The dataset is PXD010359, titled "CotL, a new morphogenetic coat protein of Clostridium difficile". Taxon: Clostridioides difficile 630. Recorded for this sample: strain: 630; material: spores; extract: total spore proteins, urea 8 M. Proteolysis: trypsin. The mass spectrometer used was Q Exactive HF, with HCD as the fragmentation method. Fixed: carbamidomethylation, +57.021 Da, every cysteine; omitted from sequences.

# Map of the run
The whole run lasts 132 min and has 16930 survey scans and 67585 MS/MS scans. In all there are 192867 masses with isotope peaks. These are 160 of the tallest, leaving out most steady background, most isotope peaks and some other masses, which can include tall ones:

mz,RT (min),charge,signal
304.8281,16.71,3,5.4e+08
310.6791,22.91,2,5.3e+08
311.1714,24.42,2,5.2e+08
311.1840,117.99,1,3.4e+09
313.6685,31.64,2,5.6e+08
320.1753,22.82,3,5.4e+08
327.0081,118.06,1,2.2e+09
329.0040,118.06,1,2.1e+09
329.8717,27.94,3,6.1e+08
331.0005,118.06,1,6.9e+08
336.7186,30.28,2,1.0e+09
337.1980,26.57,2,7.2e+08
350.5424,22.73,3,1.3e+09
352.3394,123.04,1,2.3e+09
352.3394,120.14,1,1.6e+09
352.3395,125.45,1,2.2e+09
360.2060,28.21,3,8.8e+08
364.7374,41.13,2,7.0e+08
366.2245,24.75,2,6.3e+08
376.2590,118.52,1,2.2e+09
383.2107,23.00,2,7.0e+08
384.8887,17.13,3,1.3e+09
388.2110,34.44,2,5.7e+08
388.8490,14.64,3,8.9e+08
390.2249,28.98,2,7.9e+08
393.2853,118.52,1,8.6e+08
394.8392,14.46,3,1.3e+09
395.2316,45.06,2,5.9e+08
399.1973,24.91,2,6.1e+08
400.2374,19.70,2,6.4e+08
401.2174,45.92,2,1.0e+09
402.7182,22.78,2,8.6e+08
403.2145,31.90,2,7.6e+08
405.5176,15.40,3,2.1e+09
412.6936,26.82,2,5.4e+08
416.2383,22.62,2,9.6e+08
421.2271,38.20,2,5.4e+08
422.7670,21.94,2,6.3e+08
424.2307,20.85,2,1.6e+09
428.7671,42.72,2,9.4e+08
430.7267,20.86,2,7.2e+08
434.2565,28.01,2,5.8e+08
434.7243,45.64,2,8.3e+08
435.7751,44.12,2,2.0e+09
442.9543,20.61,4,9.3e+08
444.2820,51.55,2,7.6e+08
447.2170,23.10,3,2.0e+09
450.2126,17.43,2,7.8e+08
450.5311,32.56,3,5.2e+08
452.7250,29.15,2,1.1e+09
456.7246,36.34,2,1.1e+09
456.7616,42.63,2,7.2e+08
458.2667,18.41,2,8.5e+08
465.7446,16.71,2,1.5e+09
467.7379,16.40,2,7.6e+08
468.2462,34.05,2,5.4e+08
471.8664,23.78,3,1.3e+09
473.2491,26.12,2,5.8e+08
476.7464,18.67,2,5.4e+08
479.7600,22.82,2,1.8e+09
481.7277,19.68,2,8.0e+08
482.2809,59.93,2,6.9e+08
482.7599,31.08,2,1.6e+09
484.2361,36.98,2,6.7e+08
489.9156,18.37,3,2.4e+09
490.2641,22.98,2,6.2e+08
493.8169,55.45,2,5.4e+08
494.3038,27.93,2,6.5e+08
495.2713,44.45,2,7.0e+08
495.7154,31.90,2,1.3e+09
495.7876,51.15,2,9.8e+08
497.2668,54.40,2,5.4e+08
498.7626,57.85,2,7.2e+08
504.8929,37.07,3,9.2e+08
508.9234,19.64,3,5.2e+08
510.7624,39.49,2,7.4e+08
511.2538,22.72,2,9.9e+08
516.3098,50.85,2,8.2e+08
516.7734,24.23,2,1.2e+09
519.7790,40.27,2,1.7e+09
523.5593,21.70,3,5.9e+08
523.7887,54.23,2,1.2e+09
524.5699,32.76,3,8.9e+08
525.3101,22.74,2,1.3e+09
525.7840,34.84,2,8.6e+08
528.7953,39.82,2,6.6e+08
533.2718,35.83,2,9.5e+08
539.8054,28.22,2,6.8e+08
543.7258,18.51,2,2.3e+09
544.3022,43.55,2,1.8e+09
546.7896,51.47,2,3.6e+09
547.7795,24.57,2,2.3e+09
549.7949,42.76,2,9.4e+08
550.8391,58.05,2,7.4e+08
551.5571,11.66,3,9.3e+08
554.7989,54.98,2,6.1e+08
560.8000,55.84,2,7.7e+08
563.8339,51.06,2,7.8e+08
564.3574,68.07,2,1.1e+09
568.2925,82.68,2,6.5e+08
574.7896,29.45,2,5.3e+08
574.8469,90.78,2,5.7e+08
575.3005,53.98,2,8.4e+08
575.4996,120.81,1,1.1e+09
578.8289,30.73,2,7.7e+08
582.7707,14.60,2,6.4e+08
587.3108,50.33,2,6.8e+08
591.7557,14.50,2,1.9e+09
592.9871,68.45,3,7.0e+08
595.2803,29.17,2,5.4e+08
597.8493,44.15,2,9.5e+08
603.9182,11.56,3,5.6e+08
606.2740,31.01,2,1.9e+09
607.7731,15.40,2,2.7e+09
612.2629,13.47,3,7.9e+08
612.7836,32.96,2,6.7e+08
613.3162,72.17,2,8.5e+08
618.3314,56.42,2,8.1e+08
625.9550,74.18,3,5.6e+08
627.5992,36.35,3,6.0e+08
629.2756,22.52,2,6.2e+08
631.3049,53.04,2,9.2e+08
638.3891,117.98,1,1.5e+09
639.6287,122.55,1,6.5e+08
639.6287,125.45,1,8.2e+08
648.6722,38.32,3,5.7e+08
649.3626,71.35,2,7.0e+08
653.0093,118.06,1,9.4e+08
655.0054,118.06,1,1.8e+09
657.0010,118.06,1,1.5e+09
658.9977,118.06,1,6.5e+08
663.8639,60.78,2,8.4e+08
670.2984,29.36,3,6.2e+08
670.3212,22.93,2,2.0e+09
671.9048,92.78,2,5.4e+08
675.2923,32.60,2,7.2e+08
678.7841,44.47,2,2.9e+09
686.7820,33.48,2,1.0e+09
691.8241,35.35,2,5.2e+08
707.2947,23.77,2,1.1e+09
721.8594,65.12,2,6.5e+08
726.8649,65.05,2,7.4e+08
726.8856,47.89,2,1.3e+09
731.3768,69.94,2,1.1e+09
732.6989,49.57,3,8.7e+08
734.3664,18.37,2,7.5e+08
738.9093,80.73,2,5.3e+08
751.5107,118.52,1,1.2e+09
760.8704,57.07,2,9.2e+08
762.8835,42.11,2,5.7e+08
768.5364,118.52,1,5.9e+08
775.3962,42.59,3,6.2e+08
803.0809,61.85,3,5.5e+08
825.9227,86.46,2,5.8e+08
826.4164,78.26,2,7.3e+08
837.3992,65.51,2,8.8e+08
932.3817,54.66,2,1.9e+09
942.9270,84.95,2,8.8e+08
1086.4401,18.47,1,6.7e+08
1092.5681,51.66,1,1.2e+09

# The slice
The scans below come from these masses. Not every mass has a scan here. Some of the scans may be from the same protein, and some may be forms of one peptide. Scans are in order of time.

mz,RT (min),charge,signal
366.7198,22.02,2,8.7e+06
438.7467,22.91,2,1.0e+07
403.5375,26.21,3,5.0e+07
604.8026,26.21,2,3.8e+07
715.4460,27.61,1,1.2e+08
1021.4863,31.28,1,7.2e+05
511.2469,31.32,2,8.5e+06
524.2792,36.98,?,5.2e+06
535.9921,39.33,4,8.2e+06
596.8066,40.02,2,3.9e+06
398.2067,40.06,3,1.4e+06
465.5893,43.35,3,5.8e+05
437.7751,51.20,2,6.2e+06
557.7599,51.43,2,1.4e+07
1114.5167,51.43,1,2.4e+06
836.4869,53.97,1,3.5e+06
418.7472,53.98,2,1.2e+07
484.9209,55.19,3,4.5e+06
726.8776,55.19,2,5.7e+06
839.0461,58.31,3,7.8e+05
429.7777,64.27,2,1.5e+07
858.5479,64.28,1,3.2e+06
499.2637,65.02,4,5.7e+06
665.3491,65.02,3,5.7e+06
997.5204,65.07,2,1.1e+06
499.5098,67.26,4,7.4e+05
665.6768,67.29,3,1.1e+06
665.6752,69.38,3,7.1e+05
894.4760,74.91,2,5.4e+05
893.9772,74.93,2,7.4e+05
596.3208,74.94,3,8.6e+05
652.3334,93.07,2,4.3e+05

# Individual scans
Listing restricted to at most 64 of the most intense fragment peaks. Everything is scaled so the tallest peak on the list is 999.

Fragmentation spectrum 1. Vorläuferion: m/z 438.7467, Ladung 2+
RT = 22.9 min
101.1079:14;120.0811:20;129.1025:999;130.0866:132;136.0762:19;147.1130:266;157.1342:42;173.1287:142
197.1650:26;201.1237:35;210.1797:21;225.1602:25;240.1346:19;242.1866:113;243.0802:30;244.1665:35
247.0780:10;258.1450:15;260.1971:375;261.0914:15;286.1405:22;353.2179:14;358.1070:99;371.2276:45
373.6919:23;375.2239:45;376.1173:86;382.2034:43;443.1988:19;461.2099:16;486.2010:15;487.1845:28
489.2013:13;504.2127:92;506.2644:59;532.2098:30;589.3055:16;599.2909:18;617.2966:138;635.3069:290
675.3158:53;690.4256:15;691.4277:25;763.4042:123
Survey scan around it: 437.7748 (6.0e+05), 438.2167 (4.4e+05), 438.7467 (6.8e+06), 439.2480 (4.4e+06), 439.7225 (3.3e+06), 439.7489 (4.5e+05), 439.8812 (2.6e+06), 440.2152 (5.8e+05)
Peak labels: y(1)-H2O at 129.1025 | y(2) at 260.1971 | y(5) at 635.3069 | y(1) at 147.1130 | b(5) at 617.2966 | y(1)-NH3 at 130.0866 | y(6) at 763.4042 | b(2) at 242.1866 | int EMD-H2O at 358.1070 | int KEMD at 504.2127 | int EMD at 376.1173 | y(4) at 506.2644 | b(3) at 371.2276 | y(3) at 375.2239 | y(6) 2+ at 382.2034 | int EM-H2O at 243.0802 | b(2)-NH3 at 225.1602 | y(6)-NH3 2+ at 373.6919 | int KE-H2O at 240.1346 | b(5)-H2O at 599.2909 | a(5) at 589.3055 | int KE at 258.1450 | int EM at 261.0914 | b(3)-H2O at 353.2179 | imm(K) at 101.1079 | int EMDI at 489.2013
Possible sequences: {"LKEMDIK": 0.99}
Protein: Class III stress response-related ATPase, AAA+ superfamily (clpC, Q18CA9)

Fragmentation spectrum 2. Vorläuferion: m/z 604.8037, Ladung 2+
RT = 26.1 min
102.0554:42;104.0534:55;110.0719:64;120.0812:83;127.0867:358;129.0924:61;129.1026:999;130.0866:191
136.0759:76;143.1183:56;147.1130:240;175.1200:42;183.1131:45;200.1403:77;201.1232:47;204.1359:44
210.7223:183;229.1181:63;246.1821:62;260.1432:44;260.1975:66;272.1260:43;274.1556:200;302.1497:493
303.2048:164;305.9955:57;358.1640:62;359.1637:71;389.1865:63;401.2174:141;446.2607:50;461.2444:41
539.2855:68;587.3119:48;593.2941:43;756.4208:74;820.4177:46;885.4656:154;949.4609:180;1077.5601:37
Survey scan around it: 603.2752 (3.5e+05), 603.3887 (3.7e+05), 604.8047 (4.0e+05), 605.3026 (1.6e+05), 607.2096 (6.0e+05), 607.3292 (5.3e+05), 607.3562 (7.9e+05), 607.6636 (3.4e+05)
Peak labels: y(1)-H2O at 129.1026 | y(1) at 147.1130 | y(1)-NH3 at 130.0866 | y(8) at 949.4609 | y(8)-CH4SO at 885.4656 | y(7)-CH4SO at 756.4208 | y(9) 2+ at 539.2855 | y(2) at 260.1975 | b(3) at 389.1865 | imm(M) at 104.0534 | y(4) at 446.2607 | y(7) at 820.4177 | b(2) at 260.1432 | y(5) at 593.2941 | imm(E) at 102.0554 | y(9) at 1077.5601
Possible sequences: {"MKENIM[Oxidation]GELK": 0.99}
Protein: Class III stress response-related ATPase, AAA+ superfamily (clpC, Q18CA9)

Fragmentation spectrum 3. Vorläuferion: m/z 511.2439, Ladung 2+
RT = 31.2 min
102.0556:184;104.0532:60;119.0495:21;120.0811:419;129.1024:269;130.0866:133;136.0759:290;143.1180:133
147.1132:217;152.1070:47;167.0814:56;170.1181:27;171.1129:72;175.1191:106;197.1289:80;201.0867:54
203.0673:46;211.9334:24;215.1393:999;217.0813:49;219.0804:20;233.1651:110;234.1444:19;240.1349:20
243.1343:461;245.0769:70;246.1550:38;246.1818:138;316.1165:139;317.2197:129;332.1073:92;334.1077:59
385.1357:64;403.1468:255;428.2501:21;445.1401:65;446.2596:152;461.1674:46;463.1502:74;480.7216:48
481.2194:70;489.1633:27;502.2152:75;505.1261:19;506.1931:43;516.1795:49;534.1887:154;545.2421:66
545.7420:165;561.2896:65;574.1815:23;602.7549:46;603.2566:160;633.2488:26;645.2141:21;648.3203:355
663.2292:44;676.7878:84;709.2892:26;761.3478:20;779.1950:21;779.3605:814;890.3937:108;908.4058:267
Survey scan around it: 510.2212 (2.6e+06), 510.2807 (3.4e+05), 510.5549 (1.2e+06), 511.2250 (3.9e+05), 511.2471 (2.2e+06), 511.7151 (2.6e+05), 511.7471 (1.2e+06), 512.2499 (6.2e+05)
Peak labels: a(2) at 215.1393 | y(7) at 779.3605 | b(2) at 243.1343 | y(6) at 648.3203 | y(1)-H2O at 129.1024 | y(8) at 908.4058 | int SDEA at 403.1468 | y(1) at 147.1132 | imm(E) at 102.0556 | y(4) at 446.2596 | int DEA at 316.1165 | y(2) at 246.1818 | int AV-CO at 143.1180 | y(1)-NH3 at 130.0866 | y(3) at 317.2197 | y(8)-H2O at 890.3937 | int SDE at 332.1073 | int EMSD at 463.1502 | int AV at 171.1129 | int DE at 245.0769 | y(5) at 561.2896 | imm(M) at 104.0532 | int MSD at 334.1077 | int EA at 201.0867 | int DE-CO at 217.0813 | int SD at 203.0673 | y(4)-H2O at 428.2501 | int MS at 219.0804 | y(7)-H2O at 761.3478
Possible sequences: {"LEMSDEAVK": 0.90}
Protein: Class III stress response-related ATPase, AAA+ superfamily (clpC, Q18CA9)

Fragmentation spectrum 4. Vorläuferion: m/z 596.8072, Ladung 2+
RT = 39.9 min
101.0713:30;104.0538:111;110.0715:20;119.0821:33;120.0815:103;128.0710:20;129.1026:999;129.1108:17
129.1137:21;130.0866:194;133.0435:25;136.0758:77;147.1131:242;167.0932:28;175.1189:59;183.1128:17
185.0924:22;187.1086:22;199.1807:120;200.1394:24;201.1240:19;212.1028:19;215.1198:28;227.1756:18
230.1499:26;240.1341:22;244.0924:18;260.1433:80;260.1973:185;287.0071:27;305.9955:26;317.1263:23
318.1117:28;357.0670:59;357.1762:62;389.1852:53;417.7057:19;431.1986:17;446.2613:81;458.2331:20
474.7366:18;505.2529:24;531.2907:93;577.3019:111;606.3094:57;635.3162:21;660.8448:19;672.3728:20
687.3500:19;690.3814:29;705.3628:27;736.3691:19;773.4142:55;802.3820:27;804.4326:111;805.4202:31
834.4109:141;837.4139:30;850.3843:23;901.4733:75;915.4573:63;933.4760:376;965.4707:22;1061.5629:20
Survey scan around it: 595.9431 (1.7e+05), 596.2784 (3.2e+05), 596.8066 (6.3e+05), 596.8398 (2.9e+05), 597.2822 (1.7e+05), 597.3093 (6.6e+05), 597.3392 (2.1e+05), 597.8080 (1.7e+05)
Against scan 2, this peptide measures about 15.99 Da lighter. Shared peaks include that scan's b(2), b(3), y(1), y(2) and y(4). Shifted by that mass, divided by the ion's charge: that scan's y(5) to 577.3019, y(7) to 804.4326, y(8) to 933.4760, y(9) to 1061.5629, y(9) 2+ to 531.2907.
Peak labels: y(1)-H2O at 129.1026 | y(8) at 933.4760 | y(1) at 147.1131 | y(1)-NH3 at 130.0866 | y(2) at 260.1973 | y(7) at 804.4326 | y(5) at 577.3019 | imm(M) at 104.0538 | y(9) 2+ at 531.2907 | y(4) at 446.2613 | b(2) at 260.1433 | y(8)-H2O at 915.4573 | int ENI at 357.1762 | b(3) at 389.1852 | y(6) at 690.3814 | int MGE at 318.1117 | y(8)-H2O 2+ at 458.2331 | y(6)-H2O at 672.3728 | y(9) at 1061.5629 | int EN at 244.0924 | int IMGE at 431.1986
Possible sequences: {"MKENIMGELK": 0.99}
Protein: Class III stress response-related ATPase, AAA+ superfamily (clpC, Q18CA9)

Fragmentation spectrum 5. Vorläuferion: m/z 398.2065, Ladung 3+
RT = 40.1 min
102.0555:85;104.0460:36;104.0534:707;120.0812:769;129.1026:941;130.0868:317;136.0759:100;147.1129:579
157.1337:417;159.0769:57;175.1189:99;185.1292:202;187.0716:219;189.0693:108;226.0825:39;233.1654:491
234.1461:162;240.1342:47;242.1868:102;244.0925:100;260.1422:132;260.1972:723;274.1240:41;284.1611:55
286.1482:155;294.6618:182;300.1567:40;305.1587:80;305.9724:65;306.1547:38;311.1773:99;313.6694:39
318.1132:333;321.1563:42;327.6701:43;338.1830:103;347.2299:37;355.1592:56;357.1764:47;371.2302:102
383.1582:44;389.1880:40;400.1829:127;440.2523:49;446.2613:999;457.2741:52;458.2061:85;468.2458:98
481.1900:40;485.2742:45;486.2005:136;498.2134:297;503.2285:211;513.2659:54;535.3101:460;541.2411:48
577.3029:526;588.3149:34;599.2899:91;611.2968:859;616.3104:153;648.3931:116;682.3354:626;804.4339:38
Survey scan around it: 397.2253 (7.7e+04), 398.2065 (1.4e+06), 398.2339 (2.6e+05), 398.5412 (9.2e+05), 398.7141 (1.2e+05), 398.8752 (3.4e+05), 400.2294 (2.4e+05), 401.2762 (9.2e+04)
The same neutral mass as scan 4, in a different charge state and at about the same time. Recurring here: scan 4's b(2), b(3), y(1), y(2), y(4), y(5) and y(7).
Peak labels: y(4) at 446.2613 | y(1)-H2O at 129.1026 | y(2) at 260.1972 | imm(M) at 104.0534 | y(1) at 147.1129 | y(5) at 577.3029 | int MGE at 318.1132 | y(1)-NH3 at 130.0868 | b(4) at 503.2285 | b(5) at 616.3104 | b(4)-NH3 at 486.2005 | b(2) at 260.1422 | y(2)-H2O at 242.1868 | y(3)-H2O at 371.2302 | b(5)-NH3 at 599.2899 | imm(E) at 102.0555 | b(8)-H2O 2+ at 458.2061 | int ENI at 357.1764 | int KENI at 485.2742 | int GEL at 300.1567 | b(3) at 389.1880 | y(7) at 804.4339 | a(5) at 588.3149
Possible sequences: {"MKENIMGELK": 0.99}
Protein: Class III stress response-related ATPase, AAA+ superfamily (clpC, Q18CA9)

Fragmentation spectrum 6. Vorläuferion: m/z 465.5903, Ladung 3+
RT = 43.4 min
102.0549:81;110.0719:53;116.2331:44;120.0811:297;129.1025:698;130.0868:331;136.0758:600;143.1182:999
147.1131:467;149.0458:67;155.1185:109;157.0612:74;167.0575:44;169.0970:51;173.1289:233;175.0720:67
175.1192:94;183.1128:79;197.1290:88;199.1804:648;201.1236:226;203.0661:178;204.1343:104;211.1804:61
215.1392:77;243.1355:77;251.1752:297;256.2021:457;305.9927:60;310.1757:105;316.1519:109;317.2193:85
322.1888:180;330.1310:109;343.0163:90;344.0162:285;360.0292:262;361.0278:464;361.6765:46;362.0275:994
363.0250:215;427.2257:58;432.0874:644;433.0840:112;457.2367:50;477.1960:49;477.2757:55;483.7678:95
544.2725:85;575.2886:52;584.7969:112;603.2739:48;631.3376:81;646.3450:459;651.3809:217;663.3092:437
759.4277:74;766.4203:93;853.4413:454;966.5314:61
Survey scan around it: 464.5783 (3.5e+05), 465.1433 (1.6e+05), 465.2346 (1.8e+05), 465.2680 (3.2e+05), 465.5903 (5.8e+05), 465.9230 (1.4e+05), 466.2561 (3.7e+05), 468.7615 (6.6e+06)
Peak labels: -
Possible sequences: none found

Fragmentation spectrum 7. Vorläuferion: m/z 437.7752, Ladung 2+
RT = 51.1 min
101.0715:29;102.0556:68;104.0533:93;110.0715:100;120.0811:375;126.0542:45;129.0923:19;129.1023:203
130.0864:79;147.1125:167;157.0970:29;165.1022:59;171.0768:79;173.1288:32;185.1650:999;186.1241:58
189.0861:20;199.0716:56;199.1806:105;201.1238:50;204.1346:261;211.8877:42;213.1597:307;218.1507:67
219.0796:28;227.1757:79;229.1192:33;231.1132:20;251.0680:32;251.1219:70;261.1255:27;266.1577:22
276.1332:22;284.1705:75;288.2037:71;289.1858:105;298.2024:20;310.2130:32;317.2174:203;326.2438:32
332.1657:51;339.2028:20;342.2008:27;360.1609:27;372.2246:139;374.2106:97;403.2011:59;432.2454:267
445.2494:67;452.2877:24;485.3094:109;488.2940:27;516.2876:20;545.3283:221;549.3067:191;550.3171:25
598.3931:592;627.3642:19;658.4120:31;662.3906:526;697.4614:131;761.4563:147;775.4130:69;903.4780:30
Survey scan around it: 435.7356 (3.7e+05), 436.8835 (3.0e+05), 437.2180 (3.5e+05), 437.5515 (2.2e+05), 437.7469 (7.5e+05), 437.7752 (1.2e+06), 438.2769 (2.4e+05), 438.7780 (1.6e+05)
Peak labels: a(2) at 185.1650 | y(6)-CH4SO at 598.3931 | y(6) at 662.3906 | b(2) at 213.1597 | y(1)-H2O at 129.1023 | y(5) at 549.3067 | y(1) at 147.1125 | y(7) at 761.4563 | y(4)-CH4SO at 372.2246 | y(7)-CH4SO at 697.4614 | y(5)-CH4SO at 485.3094 | y(3) at 289.1858 | int LLM[Oxidation] at 374.2106 | imm(M) at 104.0533 | y(1)-NH3 at 130.0864 | y(2) at 218.1507 | int LLM[Oxidation]A at 445.2494 | int LM[Oxidation]AA at 403.2011 | int LM[Oxidation]A at 332.1657 | y(2)-NH3 at 201.1238 | b(3) at 326.2438
Possible sequences: {"IVLLM[Oxidation]AAK": 0.99}
Protein: Class III stress response-related ATPase, AAA+ superfamily (clpC, Q18CA9)

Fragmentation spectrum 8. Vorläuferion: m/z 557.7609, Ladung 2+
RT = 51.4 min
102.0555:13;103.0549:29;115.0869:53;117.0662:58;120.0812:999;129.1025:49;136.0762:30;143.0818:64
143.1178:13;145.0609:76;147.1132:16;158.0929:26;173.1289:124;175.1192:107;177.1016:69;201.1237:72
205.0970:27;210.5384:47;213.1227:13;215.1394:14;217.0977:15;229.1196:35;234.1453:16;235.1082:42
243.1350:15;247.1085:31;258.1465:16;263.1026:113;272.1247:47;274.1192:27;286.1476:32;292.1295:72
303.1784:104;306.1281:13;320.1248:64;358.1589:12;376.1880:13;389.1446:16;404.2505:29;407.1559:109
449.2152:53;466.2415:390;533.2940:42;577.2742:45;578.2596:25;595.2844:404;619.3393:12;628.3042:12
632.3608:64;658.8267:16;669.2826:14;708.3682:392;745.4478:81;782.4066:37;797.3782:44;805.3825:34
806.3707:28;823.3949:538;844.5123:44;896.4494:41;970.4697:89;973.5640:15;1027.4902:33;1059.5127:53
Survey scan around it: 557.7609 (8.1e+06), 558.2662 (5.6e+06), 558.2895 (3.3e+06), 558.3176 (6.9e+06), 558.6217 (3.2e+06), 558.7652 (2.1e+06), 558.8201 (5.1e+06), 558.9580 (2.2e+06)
Peak labels: imm(F) at 120.0812 | y(7) at 823.3949 | y(5) at 595.2844 | y(6) at 708.3682 | y(4) at 466.2415 | int FD at 263.1026 | b(4) at 407.1559 | y(1) at 175.1192 | y(3) at 303.1784 | y(8) at 970.4697 | b(2) at 145.0609 | int DL-CO at 201.1237 | b(3) at 292.1295 | int GF-CO at 177.1016 | int GFD at 320.1248 | a(2) at 117.0662 | y(4)-NH3 at 449.2152 | y(5)-H2O at 577.2742 | int FD-CO at 235.1082 | int DL at 229.1196 | y(7)-H2O at 805.3825 | y(9) at 1027.4902 | y(3)-NH3 at 286.1476 | imm(Y) at 136.0762 | y(7)-NH3 at 806.3707 | b(3)-H2O at 274.1192 | int GF at 205.0970 | y(1)-NH3 at 158.0929 | y(5)-NH3 at 578.2596 | b(4)-H2O at 389.1446 | int LE at 243.1350 | int LE-CO at 215.1394 | imm(E) at 102.0555 | int FDL at 376.1880 | int DLE at 358.1589
Possible sequences: {"SGFDLEYGAR": 0.99}
Protein: Class III stress response-related ATPase, AAA+ superfamily (clpC, Q18CA9)

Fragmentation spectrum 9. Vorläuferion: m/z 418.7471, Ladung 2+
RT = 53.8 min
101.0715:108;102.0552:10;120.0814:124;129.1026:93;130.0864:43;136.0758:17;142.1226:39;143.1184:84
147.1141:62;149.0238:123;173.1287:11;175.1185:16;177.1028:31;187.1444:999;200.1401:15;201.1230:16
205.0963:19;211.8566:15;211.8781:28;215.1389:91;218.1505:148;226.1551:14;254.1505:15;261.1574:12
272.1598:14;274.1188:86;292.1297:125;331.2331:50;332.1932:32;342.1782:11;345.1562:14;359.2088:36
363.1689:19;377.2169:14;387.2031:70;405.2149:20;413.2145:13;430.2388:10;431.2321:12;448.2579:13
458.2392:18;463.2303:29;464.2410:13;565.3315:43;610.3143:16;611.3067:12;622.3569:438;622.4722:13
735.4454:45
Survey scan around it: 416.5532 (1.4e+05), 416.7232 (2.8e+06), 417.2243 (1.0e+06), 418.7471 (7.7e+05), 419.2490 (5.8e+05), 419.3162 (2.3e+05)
Peak labels: a(2) at 187.1444 | y(6) at 622.3569 | y(2) at 218.1505 | int GFS at 292.1297 | imm(F) at 120.0814 | y(1)-H2O at 129.1026 | b(2) at 215.1389 | int GFS-H2O at 274.1188 | y(1) at 147.1141 | y(3) at 331.2331 | y(7) at 735.4454 | y(1)-NH3 at 130.0864 | y(5) at 565.3315 | int GF-CO at 177.1028 | int LGFS at 405.2149 | int GF at 205.0963 | y(2)-NH3 at 201.1230 | y(2)-H2O at 200.1401 | b(3)-H2O at 254.1505 | b(3) at 272.1598
Possible sequences: {"TLGFSIAK": 0.99}
Protein: Class III stress response-related ATPase, AAA+ superfamily (clpC, Q18CA9)

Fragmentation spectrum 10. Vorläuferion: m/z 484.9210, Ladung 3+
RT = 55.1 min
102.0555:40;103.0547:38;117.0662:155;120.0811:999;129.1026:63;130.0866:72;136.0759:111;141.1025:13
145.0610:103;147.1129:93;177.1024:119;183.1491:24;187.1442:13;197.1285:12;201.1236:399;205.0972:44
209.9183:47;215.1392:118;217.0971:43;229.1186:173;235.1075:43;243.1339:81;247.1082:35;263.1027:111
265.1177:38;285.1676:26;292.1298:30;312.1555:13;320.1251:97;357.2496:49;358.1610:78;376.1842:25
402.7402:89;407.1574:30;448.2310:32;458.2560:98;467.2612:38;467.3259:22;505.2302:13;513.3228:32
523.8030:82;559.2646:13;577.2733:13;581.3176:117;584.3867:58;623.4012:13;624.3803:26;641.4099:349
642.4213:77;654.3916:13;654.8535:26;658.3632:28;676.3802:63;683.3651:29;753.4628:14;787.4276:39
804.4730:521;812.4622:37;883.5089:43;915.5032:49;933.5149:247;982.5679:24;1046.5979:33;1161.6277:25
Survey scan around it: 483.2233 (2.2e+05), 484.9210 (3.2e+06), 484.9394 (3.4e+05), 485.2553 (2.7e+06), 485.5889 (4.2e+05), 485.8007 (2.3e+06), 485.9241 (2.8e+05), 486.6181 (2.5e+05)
Compared with scan 8, the neutral mass is about 338.23 Da heavier. The peaks in common include that scan's b(2), b(3) and b(4). Shifted by that mass: that scan's y(3) to 641.4099 (y(6) here), y(4) to 804.4730 (y(7) here), y(5) to 933.5149 (y(8) here), y(6) to 1046.5979 (y(9) here), y(7) to 1161.6277 (y(10) here).
Peak labels: imm(F) at 120.0811 | y(7) at 804.4730 | int DL-CO at 201.1236 | y(6) at 641.4099 | y(8) at 933.5149 | int DL at 229.1186 | a(2) at 117.0662 | int GF-CO at 177.1024 | int LE-CO at 215.1392 | y(10) 2+ at 581.3176 | imm(Y) at 136.0759 | int FD at 263.1027 | b(2) at 145.0610 | y(8)-H2O 2+ at 458.2560 | int GFD at 320.1251 | y(1) at 147.1129 | y(7) 2+ at 402.7402 | y(9) 2+ at 523.8030 | int LE at 243.1339 | int DLE at 358.1610 | y(1)-NH3 at 130.0866 | y(1)-H2O at 129.1026 | y(5) at 584.3867 | y(3) at 357.2496 | y(8)-H2O at 915.5032 | int GF at 205.0972 | int FD-CO at 235.1075 | imm(E) at 102.0555 | y(8) 2+ at 467.2612 | y(9) at 1046.5979 | int YGAR at 448.2310 | b(3) at 292.1298 | b(4) at 407.1574 | y(12) 2+ at 683.3651 | int GAR at 285.1676 | y(6)-NH3 at 624.3803 | y(11) 2+ at 654.8535 | y(10) at 1161.6277 | int FDL at 376.1842 | int FDLE at 505.2302
Possible sequences: {"SGFDLEYGARPLK": 0.99}
Protein: Class III stress response-related ATPase, AAA+ superfamily (clpC, Q18CA9)

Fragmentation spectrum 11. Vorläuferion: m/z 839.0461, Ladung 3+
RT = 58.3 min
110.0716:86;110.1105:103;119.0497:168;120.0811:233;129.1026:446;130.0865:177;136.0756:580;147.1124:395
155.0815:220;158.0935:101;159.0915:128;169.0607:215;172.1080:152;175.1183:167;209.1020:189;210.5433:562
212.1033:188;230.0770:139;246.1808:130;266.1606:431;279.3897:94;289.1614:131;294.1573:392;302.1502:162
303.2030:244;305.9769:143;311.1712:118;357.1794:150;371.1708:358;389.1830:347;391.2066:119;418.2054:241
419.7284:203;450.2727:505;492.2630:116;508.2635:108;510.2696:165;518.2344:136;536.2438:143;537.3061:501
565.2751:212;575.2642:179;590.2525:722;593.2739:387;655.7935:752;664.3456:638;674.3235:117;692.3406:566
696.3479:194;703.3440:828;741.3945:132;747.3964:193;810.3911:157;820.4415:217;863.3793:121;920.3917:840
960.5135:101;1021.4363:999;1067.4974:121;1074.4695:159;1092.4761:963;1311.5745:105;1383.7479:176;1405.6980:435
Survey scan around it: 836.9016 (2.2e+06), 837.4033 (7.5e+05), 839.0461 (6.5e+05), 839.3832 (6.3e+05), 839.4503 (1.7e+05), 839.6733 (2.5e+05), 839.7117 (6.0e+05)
Peak labels: y(9) at 1021.4363 | y(10) at 1092.4761 | y(8) at 920.3917 | y(6) at 703.3440 | b(11) 2+ at 655.7935 | y(5) at 590.2525 | y(3) at 418.2054 | b(6) at 696.3479 | b(2) at 209.1020 | y(1) at 175.1183 | b(5) at 510.2696 | y(10)-H2O at 1074.4695 | b(7) at 810.3911 | int NEL at 357.1794 | y(2) at 289.1614 | imm(W) at 159.0915 | y(7) at 863.3793 | b(9) at 1067.4974 | b(4)-H2O at 391.2066 | b(5)-H2O at 492.2630 | y(1)-NH3 at 158.0935 | imm(H) at 110.0716
Possible sequences: {"HASLTWNEQNELATGCLGDENR": 0.99}
Protein: Peptidase, M19 family (CD630_16460, Q186K2)

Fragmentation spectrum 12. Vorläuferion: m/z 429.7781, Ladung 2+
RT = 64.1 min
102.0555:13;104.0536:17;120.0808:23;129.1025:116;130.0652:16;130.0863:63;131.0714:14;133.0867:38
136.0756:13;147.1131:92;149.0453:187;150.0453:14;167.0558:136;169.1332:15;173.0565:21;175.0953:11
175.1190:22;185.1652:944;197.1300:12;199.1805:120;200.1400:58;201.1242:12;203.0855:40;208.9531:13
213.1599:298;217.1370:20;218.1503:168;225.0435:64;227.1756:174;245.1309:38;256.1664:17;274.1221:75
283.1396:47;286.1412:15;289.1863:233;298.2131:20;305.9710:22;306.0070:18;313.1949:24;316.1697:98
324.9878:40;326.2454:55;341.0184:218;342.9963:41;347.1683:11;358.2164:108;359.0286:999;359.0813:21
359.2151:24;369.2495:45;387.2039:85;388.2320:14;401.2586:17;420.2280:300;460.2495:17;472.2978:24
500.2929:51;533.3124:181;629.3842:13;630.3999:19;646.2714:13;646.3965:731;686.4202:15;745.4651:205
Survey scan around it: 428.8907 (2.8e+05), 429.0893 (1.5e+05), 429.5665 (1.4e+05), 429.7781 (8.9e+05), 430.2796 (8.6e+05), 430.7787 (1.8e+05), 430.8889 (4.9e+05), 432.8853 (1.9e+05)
Against scan 7, this peptide measures about 15.99 Da lighter. Shared peaks include that scan's b(2), b(3), y(1), y(2) and y(3). Moved by the same mass: that scan's y(5) to 533.3124, y(6) to 646.3965, y(7) to 745.4651.
Peak labels: a(2) at 185.1652 | y(6) at 646.3965 | y(4) at 420.2280 | b(2) at 213.1599 | y(3) at 289.1863 | y(7) at 745.4651 | y(5) at 533.3124 | int LL at 227.1756 | y(2) at 218.1503 | int LL-CO at 199.1805 | y(1)-H2O at 129.1025 | int LLM at 358.2164 | int LMA at 316.1697 | y(1) at 147.1131 | int LMAA at 387.2039 | int MAA at 274.1221 | y(1)-NH3 at 130.0863 | y(2)-H2O at 200.1400 | b(3) at 326.2454 | int MA at 203.0855 | int LM at 245.1309 | int LM-CO at 217.1370 | imm(M) at 104.0536 | y(2)-NH3 at 201.1242
Possible sequences: {"IVLLMAAK": 0.99}
Protein: Class III stress response-related ATPase, AAA+ superfamily (clpC, Q18CA9)

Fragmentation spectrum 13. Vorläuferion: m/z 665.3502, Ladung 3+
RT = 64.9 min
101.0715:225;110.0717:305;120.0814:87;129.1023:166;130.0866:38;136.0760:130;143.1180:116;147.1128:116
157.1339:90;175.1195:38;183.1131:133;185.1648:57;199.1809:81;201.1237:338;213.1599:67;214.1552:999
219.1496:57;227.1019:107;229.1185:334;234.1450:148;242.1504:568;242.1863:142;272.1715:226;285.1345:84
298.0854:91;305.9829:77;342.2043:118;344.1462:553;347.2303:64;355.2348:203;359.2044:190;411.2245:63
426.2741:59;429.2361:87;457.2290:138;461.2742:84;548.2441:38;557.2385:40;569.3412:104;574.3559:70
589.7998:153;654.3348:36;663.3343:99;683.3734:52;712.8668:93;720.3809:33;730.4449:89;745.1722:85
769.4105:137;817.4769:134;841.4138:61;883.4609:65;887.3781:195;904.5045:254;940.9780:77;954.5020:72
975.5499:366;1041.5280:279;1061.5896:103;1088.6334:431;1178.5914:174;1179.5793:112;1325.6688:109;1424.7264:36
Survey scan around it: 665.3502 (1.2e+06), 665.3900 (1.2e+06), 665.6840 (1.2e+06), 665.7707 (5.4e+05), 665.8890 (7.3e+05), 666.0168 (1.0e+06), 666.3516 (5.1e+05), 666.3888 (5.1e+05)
Peak labels: b(3) at 344.1462 | a(2) at 201.1237 | b(2) at 229.1185 | imm(H) at 110.0717 | y(9) at 1041.5280 | y(10) at 1178.5914 | y(1)-H2O at 129.1023 | y(10) 2+ at 589.7998 | y(2) at 234.1450 | b(4) at 457.2290 | y(13) 2+ at 769.4105 | int DII at 342.2043 | y(1) at 147.1128 | y(11) at 1325.6688 | y(11) 2+ at 663.3343 | y(12) 2+ at 712.8668 | imm(F) at 120.0814 | a(4) at 429.2361 | y(16) 2+ at 940.9780 | y(8) at 954.5020 | y(15) 2+ at 883.4609 | y(3) at 347.2303 | y(7) at 841.4138 | y(1)-NH3 at 130.0866 | y(11)-H2O 2+ at 654.3348 | y(12) at 1424.7264
Possible sequences: {"IDDIIVFHSLNENHISK": 0.99}
Protein: Class III stress response-related ATPase, AAA+ superfamily (clpC, Q18CA9)

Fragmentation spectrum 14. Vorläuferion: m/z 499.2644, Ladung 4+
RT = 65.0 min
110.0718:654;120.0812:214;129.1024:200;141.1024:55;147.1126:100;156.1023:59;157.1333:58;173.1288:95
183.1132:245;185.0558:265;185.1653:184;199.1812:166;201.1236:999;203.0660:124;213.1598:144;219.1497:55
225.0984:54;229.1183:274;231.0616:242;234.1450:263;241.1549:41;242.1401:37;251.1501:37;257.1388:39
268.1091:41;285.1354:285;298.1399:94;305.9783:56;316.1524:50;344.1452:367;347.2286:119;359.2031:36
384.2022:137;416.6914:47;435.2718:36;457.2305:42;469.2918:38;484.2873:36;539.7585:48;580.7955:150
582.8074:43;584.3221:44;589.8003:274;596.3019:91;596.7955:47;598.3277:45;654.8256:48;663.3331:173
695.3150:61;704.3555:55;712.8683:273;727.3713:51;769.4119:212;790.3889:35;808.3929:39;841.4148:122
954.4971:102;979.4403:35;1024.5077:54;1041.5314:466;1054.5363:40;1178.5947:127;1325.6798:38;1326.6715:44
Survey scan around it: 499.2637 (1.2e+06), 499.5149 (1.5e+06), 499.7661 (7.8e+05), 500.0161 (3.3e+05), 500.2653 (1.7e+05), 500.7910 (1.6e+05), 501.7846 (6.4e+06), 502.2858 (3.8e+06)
Same neutral mass as scan 13, in a different charge state and at about the same time. Shared peaks include that scan's y(7), y(8), y(9), y(10), y(10) 2+, y(11) 2+, y(12) 2+ and y(13) 2+.
Peak labels: a(2) at 201.1236 | imm(H) at 110.0718 | y(9) at 1041.5314 | b(3) at 344.1452 | int FH at 285.1354 | y(10) 2+ at 589.8003 | b(2) at 229.1183 | y(12) 2+ at 712.8683 | y(2) at 234.1450 | int DD at 231.0616 | imm(F) at 120.0812 | y(13) 2+ at 769.4119 | y(1)-H2O at 129.1024 | int IV-CO at 185.1653 | y(11) 2+ at 663.3331 | y(10)-H2O 2+ at 580.7955 | int IV at 213.1598 | int VFH at 384.2022 | y(10) at 1178.5947 | int DD-CO at 203.0660 | y(7) at 841.4148 | y(3) at 347.2286 | y(8) at 954.4971 | y(1) at 147.1126 | y(12)-NH3 2+ at 704.3555 | y(9)-NH3 at 1024.5077 | int HS at 225.0984 | y(6) at 727.3713 | a(3) at 316.1524 | y(11)-NH3 2+ at 654.8256 | y(5) at 598.3277 | b(4) at 457.2305 | int FH-CO at 257.1388 | int HI at 251.1501 | y(4) at 484.2873
Possible sequences: {"IDDIIVFHSLNENHISK": 0.99}
Protein: Class III stress response-related ATPase, AAA+ superfamily (clpC, Q18CA9)

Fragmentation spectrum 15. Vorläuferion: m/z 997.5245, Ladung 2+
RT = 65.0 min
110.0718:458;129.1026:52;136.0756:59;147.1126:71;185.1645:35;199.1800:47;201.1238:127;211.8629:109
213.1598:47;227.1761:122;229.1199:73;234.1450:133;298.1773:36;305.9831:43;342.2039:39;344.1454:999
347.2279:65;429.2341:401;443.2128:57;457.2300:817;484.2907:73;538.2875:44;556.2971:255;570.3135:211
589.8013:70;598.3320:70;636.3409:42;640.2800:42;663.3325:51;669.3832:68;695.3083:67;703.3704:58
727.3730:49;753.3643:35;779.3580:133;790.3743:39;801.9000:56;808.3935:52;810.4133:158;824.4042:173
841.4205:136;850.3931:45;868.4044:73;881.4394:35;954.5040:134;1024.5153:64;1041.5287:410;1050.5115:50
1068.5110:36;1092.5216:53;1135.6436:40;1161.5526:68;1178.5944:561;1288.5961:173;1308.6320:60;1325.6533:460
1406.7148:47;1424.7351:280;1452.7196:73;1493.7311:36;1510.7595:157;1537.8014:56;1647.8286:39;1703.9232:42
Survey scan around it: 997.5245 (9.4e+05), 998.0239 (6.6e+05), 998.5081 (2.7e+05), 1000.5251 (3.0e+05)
Same neutral mass as scan 13, in a different charge state and at about the same time. Recurring here: that scan's y(7), y(8), y(9), y(10), y(10) 2+, y(11), y(11) 2+ and y(12).
Peak labels: b(3) at 344.1454 | b(4) at 457.2300 | y(10) at 1178.5944 | y(11) at 1325.6533 | imm(H) at 110.0718 | y(9) at 1041.5287 | a(4) at 429.2341 | y(12) at 1424.7351 | b(5) at 570.3135 | b(14) 2+ at 824.4042 | b(13) at 1510.7595 | y(7) at 841.4205 | y(8) at 954.5040 | y(2) at 234.1450 | a(2) at 201.1238 | int II at 227.1761 | b(2) at 229.1199 | y(4) at 484.2907 | y(1) at 147.1126 | y(5) at 598.3320 | y(10) 2+ at 589.8013 | b(6) at 669.3832 | y(10)-NH3 at 1161.5526 | y(3) at 347.2279 | y(9)-NH3 at 1024.5153 | y(11)-NH3 at 1308.6320 | y(13) at 1537.8014 | y(1)-H2O at 129.1026 | y(11) 2+ at 663.3325 | y(6) at 727.3730 | int II-CO at 199.1800 | y(12)-H2O at 1406.7148 | int IV at 213.1598 | int DII at 342.2039 | b(14) at 1647.8286 | b(13)-NH3 at 1493.7311 | int IV-CO at 185.1645
Possible sequences: {"IDDIIVFHSLNENHISK": 0.99}
Protein: Class III stress response-related ATPase, AAA+ superfamily (clpC, Q18CA9)

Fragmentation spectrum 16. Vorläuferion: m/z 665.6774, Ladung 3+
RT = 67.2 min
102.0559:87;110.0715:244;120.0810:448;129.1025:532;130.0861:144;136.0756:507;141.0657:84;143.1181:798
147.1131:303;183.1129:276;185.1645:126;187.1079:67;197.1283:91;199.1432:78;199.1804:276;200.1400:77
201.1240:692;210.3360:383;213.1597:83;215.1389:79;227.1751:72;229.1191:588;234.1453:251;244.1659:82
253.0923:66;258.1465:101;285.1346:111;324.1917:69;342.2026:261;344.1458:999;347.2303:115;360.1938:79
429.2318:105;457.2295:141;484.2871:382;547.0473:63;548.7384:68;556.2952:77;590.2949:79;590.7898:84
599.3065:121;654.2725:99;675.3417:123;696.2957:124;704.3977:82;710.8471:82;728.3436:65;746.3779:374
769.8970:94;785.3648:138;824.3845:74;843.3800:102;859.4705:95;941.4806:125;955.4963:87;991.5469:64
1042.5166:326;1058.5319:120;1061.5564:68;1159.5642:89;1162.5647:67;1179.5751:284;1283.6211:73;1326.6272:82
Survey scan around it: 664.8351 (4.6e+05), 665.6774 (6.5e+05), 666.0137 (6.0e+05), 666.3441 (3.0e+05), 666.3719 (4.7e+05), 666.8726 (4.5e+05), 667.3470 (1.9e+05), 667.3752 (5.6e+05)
Compared with scan 15, this peptide measures about 0.98 Da heavier. The peaks in common include that scan's b(2), b(3), b(4), y(1), y(2), y(3) and y(4). Moved by the same mass, divided by the ion's charge: scan 15's y(5) to 599.3065, y(8) to 955.4963, y(9) to 1042.5166, y(10) to 1179.5751, y(10) 2+ to 590.2949.
Peak labels: b(3) at 344.1458 | a(2) at 201.1240 | b(2) at 229.1191 | y(1)-H2O at 129.1025 | imm(F) at 120.0810 | y(4) at 484.2871 | y(9) at 1042.5166 | y(1) at 147.1131 | y(10) at 1179.5751 | int II-CO at 199.1804 | int DII at 342.2026 | y(2) at 234.1453 | imm(H) at 110.0715 | y(1)-NH3 at 130.0861 | b(4) at 457.2295 | int IV-CO at 185.1645 | y(16) 2+ at 941.4806 | y(5) at 599.3065 | y(3) at 347.2303 | int FH at 285.1346 | a(4) at 429.2318 | y(13) 2+ at 769.8970 | imm(E) at 102.0559 | y(8) at 955.4963 | int IV at 213.1597 | y(11) at 1326.6272 | y(10) 2+ at 590.2949 | y(7)-H2O at 824.3845 | int II at 227.1751 | y(10)-NH3 at 1162.5647 | int N[Deamidated]H at 253.0923
Possible sequences: {"IDDIIVFHSLNEN[Deamidated]HISK": 0.95, "IDDIIVFHSLN[Deamidated]ENHISK": 0.05}
Too few site-determining ions to place the modification firmly.
Protein: Class III stress response-related ATPase, AAA+ superfamily (clpC, Q18CA9)

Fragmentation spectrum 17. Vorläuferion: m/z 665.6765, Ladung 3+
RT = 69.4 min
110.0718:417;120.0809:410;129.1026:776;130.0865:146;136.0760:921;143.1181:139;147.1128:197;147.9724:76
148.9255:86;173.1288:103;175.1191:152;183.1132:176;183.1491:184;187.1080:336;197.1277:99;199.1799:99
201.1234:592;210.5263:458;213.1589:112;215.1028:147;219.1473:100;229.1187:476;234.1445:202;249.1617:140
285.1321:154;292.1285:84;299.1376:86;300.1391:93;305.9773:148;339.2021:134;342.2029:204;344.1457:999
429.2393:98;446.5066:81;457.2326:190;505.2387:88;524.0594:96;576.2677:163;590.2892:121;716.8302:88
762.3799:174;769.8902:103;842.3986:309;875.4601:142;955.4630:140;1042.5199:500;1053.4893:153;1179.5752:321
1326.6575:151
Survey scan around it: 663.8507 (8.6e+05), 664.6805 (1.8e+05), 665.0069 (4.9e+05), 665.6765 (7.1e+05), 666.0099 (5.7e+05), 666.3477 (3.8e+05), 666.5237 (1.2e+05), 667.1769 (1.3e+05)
Same precursor as scan 16, but 2 min later. Shared peaks include that scan's b(3), b(4), y(1), y(2), y(9), y(10), y(10) 2+ and y(13) 2+.
Peak labels: b(3) at 344.1457 | y(1)-H2O at 129.1026 | a(2) at 201.1234 | y(9) at 1042.5199 | b(2) at 229.1187 | imm(H) at 110.0718 | imm(F) at 120.0809 | y(10) at 1179.5752 | y(7) at 842.3986 | int DII at 342.2029 | y(2) at 234.1445 | y(1) at 147.1128 | b(4) at 457.2326 | int FH at 285.1321 | y(11) at 1326.6575 | y(1)-NH3 at 130.0865 | y(10) 2+ at 590.2892 | int IV at 213.1589 | y(13) 2+ at 769.8902
Possible sequences: {"IDDIIVFHSLNEN[Deamidated]HISK": 0.55, "IDDIIVFHSLN[Deamidated]ENHISK": 0.40}
Too few site-determining ions to place the modification firmly.
Protein: Class III stress response-related ATPase, AAA+ superfamily (clpC, Q18CA9)

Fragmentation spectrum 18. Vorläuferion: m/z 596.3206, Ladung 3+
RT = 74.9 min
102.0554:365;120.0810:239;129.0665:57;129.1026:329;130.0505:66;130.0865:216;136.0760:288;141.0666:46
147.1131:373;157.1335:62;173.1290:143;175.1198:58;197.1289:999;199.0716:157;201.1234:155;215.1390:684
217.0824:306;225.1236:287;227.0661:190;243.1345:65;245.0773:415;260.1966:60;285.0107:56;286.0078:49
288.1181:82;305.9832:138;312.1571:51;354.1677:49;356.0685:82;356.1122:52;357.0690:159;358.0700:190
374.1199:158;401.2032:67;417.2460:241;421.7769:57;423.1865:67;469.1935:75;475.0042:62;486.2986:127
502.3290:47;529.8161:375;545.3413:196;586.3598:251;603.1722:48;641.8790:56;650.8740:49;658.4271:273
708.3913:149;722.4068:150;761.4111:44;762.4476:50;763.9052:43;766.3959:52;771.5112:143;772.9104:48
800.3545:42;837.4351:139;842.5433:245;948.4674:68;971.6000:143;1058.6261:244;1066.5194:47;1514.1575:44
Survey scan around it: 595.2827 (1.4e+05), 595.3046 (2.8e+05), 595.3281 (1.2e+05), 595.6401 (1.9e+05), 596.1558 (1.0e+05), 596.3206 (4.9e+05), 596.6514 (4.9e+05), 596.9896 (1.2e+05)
Peak labels: a(2) at 215.1390 | int ED at 245.0773 | y(10) 2+ at 529.8161 | y(1) at 147.1131 | a(1) at 102.0554 | y(1)-H2O at 129.1026 | int SE at 217.0824 | b(2)-H2O at 225.1236 | y(6) at 658.4271 | y(11) 2+ at 586.3598 | y(8) at 842.5433 | y(10) at 1058.6261 | y(4) at 417.2460 | y(1)-NH3 at 130.0865 | y(5) at 545.3413 | int ED-H2O at 227.0661 | int EDE at 374.1199 | int SE-H2O at 199.0716 | int LS at 201.1234 | y(13) 2+ at 708.3913 | y(9) at 971.6000 | y(7) at 771.5112 | int LS-CO at 173.1290 | y(9) 2+ at 486.2986 | int SEA at 288.1181 | b(4)-H2O at 469.1935 | int LSEA at 401.2032 | b(2) at 243.1345 | y(8) 2+ at 421.7769 | y(12)-H2O 2+ at 641.8790 | int EDE-H2O at 356.1122 | y(12) 2+ at 650.8740 | b(3)-H2O at 354.1677 | y(14) 2+ at 772.9104 | y(14)-H2O 2+ at 763.9052
Possible sequences: {"ELEDELSEAILKGNVK": 0.99}
Protein: Class III stress response-related ATPase, AAA+ superfamily (clpC, Q18CA9)

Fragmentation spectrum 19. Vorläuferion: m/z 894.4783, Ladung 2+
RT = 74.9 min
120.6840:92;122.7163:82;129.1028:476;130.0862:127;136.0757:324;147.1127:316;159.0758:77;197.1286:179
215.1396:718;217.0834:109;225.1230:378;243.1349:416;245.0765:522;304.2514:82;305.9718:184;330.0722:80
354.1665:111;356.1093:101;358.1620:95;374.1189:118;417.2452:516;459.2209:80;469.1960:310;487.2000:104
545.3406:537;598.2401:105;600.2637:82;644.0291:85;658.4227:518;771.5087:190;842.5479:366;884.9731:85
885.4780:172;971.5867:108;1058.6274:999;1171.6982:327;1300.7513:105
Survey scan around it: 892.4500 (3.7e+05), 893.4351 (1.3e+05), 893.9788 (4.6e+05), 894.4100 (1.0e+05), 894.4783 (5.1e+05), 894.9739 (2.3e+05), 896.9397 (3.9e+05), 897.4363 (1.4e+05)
Peak labels: y(10) at 1058.6274 | a(2) at 215.1396 | y(5) at 545.3406 | int ED at 245.0765 | y(6) at 658.4227 | y(4) at 417.2452 | y(1)-H2O at 129.1028 | b(2) at 243.1349 | b(2)-H2O at 225.1230 | y(8) at 842.5479 | y(11) at 1171.6982 | y(1) at 147.1127 | b(4)-H2O at 469.1960 | y(7) at 771.5087 | p-H2O 2+ isotope at 885.4780 | y(1)-NH3 at 130.0862 | int EDE at 374.1189 | b(3)-H2O at 354.1665 | int SE at 217.0834 | y(9) at 971.5867 | y(12) at 1300.7513 | b(5)-H2O at 598.2401 | b(4) at 487.2000 | int EDE-H2O at 356.1093 | int LED at 358.1620 | p-H2O 2+ at 884.9731
Possible sequences: {"ELEDELSEAILKGNVK selected as M+1": 0.99}
Protein: Class III stress response-related ATPase, AAA+ superfamily (clpC, Q18CA9)

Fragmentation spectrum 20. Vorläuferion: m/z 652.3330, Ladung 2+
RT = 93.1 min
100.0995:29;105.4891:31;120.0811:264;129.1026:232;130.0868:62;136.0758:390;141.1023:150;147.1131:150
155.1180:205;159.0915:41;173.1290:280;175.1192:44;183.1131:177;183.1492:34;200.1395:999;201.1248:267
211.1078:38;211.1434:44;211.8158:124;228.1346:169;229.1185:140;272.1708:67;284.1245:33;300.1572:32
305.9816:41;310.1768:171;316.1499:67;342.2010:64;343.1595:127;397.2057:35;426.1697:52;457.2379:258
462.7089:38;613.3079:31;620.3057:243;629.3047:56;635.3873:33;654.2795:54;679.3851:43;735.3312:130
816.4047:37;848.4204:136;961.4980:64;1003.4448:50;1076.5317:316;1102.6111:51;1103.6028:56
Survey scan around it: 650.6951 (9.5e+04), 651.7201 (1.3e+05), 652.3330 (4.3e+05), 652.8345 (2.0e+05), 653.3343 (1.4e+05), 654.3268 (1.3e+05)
Peak labels: a(2) at 200.1395 | imm(Y) at 136.0758 | y(8) at 1076.5317 | int ID-CO at 201.1248 | imm(F) at 120.0811 | y(3) at 457.2379 | y(4) at 620.3057 | y(1)-H2O at 129.1026 | y(2) at 310.1768 | b(2) at 228.1346 | y(1) at 147.1131 | int ID at 229.1185 | y(6) at 848.4204 | y(5) at 735.3312 | b(3) at 343.1595 | int IDL at 342.2010 | y(7) at 961.4980 | y(1)-NH3 at 130.0868 | b(2)-NH3 at 211.1078
Possible sequences: {"NIDLLDYFYK": 0.99}
Protein: Peptidase, M19 family (CD630_16460, Q186K2)

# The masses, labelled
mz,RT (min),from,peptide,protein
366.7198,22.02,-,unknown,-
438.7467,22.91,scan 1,LKEMDIK,clpC
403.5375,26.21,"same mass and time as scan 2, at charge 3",MKENIM[Oxidation]GELK,clpC
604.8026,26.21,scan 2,MKENIM[Oxidation]GELK,clpC
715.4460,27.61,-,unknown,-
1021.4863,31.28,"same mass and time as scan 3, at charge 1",LEMSDEAVK,clpC
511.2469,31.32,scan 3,LEMSDEAVK,clpC
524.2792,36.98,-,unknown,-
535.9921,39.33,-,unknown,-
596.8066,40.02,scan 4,MKENIMGELK,clpC
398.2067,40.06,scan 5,MKENIMGELK,clpC
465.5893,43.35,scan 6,unknown,-
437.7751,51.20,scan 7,IVLLM[Oxidation]AAK,clpC
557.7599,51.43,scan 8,SGFDLEYGAR,clpC
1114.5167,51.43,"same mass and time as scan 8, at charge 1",SGFDLEYGAR,clpC
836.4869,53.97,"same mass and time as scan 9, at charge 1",TLGFSIAK,clpC
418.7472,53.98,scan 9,TLGFSIAK,clpC
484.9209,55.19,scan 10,SGFDLEYGARPLK,clpC
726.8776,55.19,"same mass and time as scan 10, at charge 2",SGFDLEYGARPLK,clpC
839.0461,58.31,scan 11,HASLTWNEQNELATGCLGDENR,"Peptidase, M19 family (Q186K2)"
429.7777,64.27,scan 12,IVLLMAAK,clpC
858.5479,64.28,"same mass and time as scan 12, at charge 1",IVLLMAAK,clpC
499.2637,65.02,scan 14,IDDIIVFHSLNENHISK,clpC
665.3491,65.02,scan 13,IDDIIVFHSLNENHISK,clpC
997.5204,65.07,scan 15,IDDIIVFHSLNENHISK,clpC
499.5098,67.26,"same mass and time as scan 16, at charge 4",IDDIIVFHSLNEN[Deamidated]HISK (site uncertain),clpC
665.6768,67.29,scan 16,IDDIIVFHSLNEN[Deamidated]HISK (site uncertain),clpC
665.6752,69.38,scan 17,IDDIIVFHSLNEN[Deamidated]HISK (site uncertain),clpC
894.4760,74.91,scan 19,ELEDELSEAILKGNVK selected as M+1,clpC
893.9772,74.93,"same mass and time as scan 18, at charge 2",ELEDELSEAILKGNVK,clpC
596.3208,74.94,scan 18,ELEDELSEAILKGNVK,clpC
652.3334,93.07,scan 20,NIDLLDYFYK,"Peptidase, M19 family (Q186K2)"

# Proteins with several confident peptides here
- Scans 1, 2, 3, 4, 5, 7, 8, 9, 10, 12, 13, 14, 15, 16, 17, 18 and 19: 9 peptides of Class III stress response-related ATPase, AAA+ superfamily (clpC, Q18CA9). These scans cover residues 675-682, 694-703, 714-738, 743-758, 763-775 and 781-796 of its 815 residues.
- Scans 11 and 20: 2 peptides of Peptidase, M19 family (CD630_16460, Q186K2). These scans cover residues 110-119 and 125-146 of its 326 residues.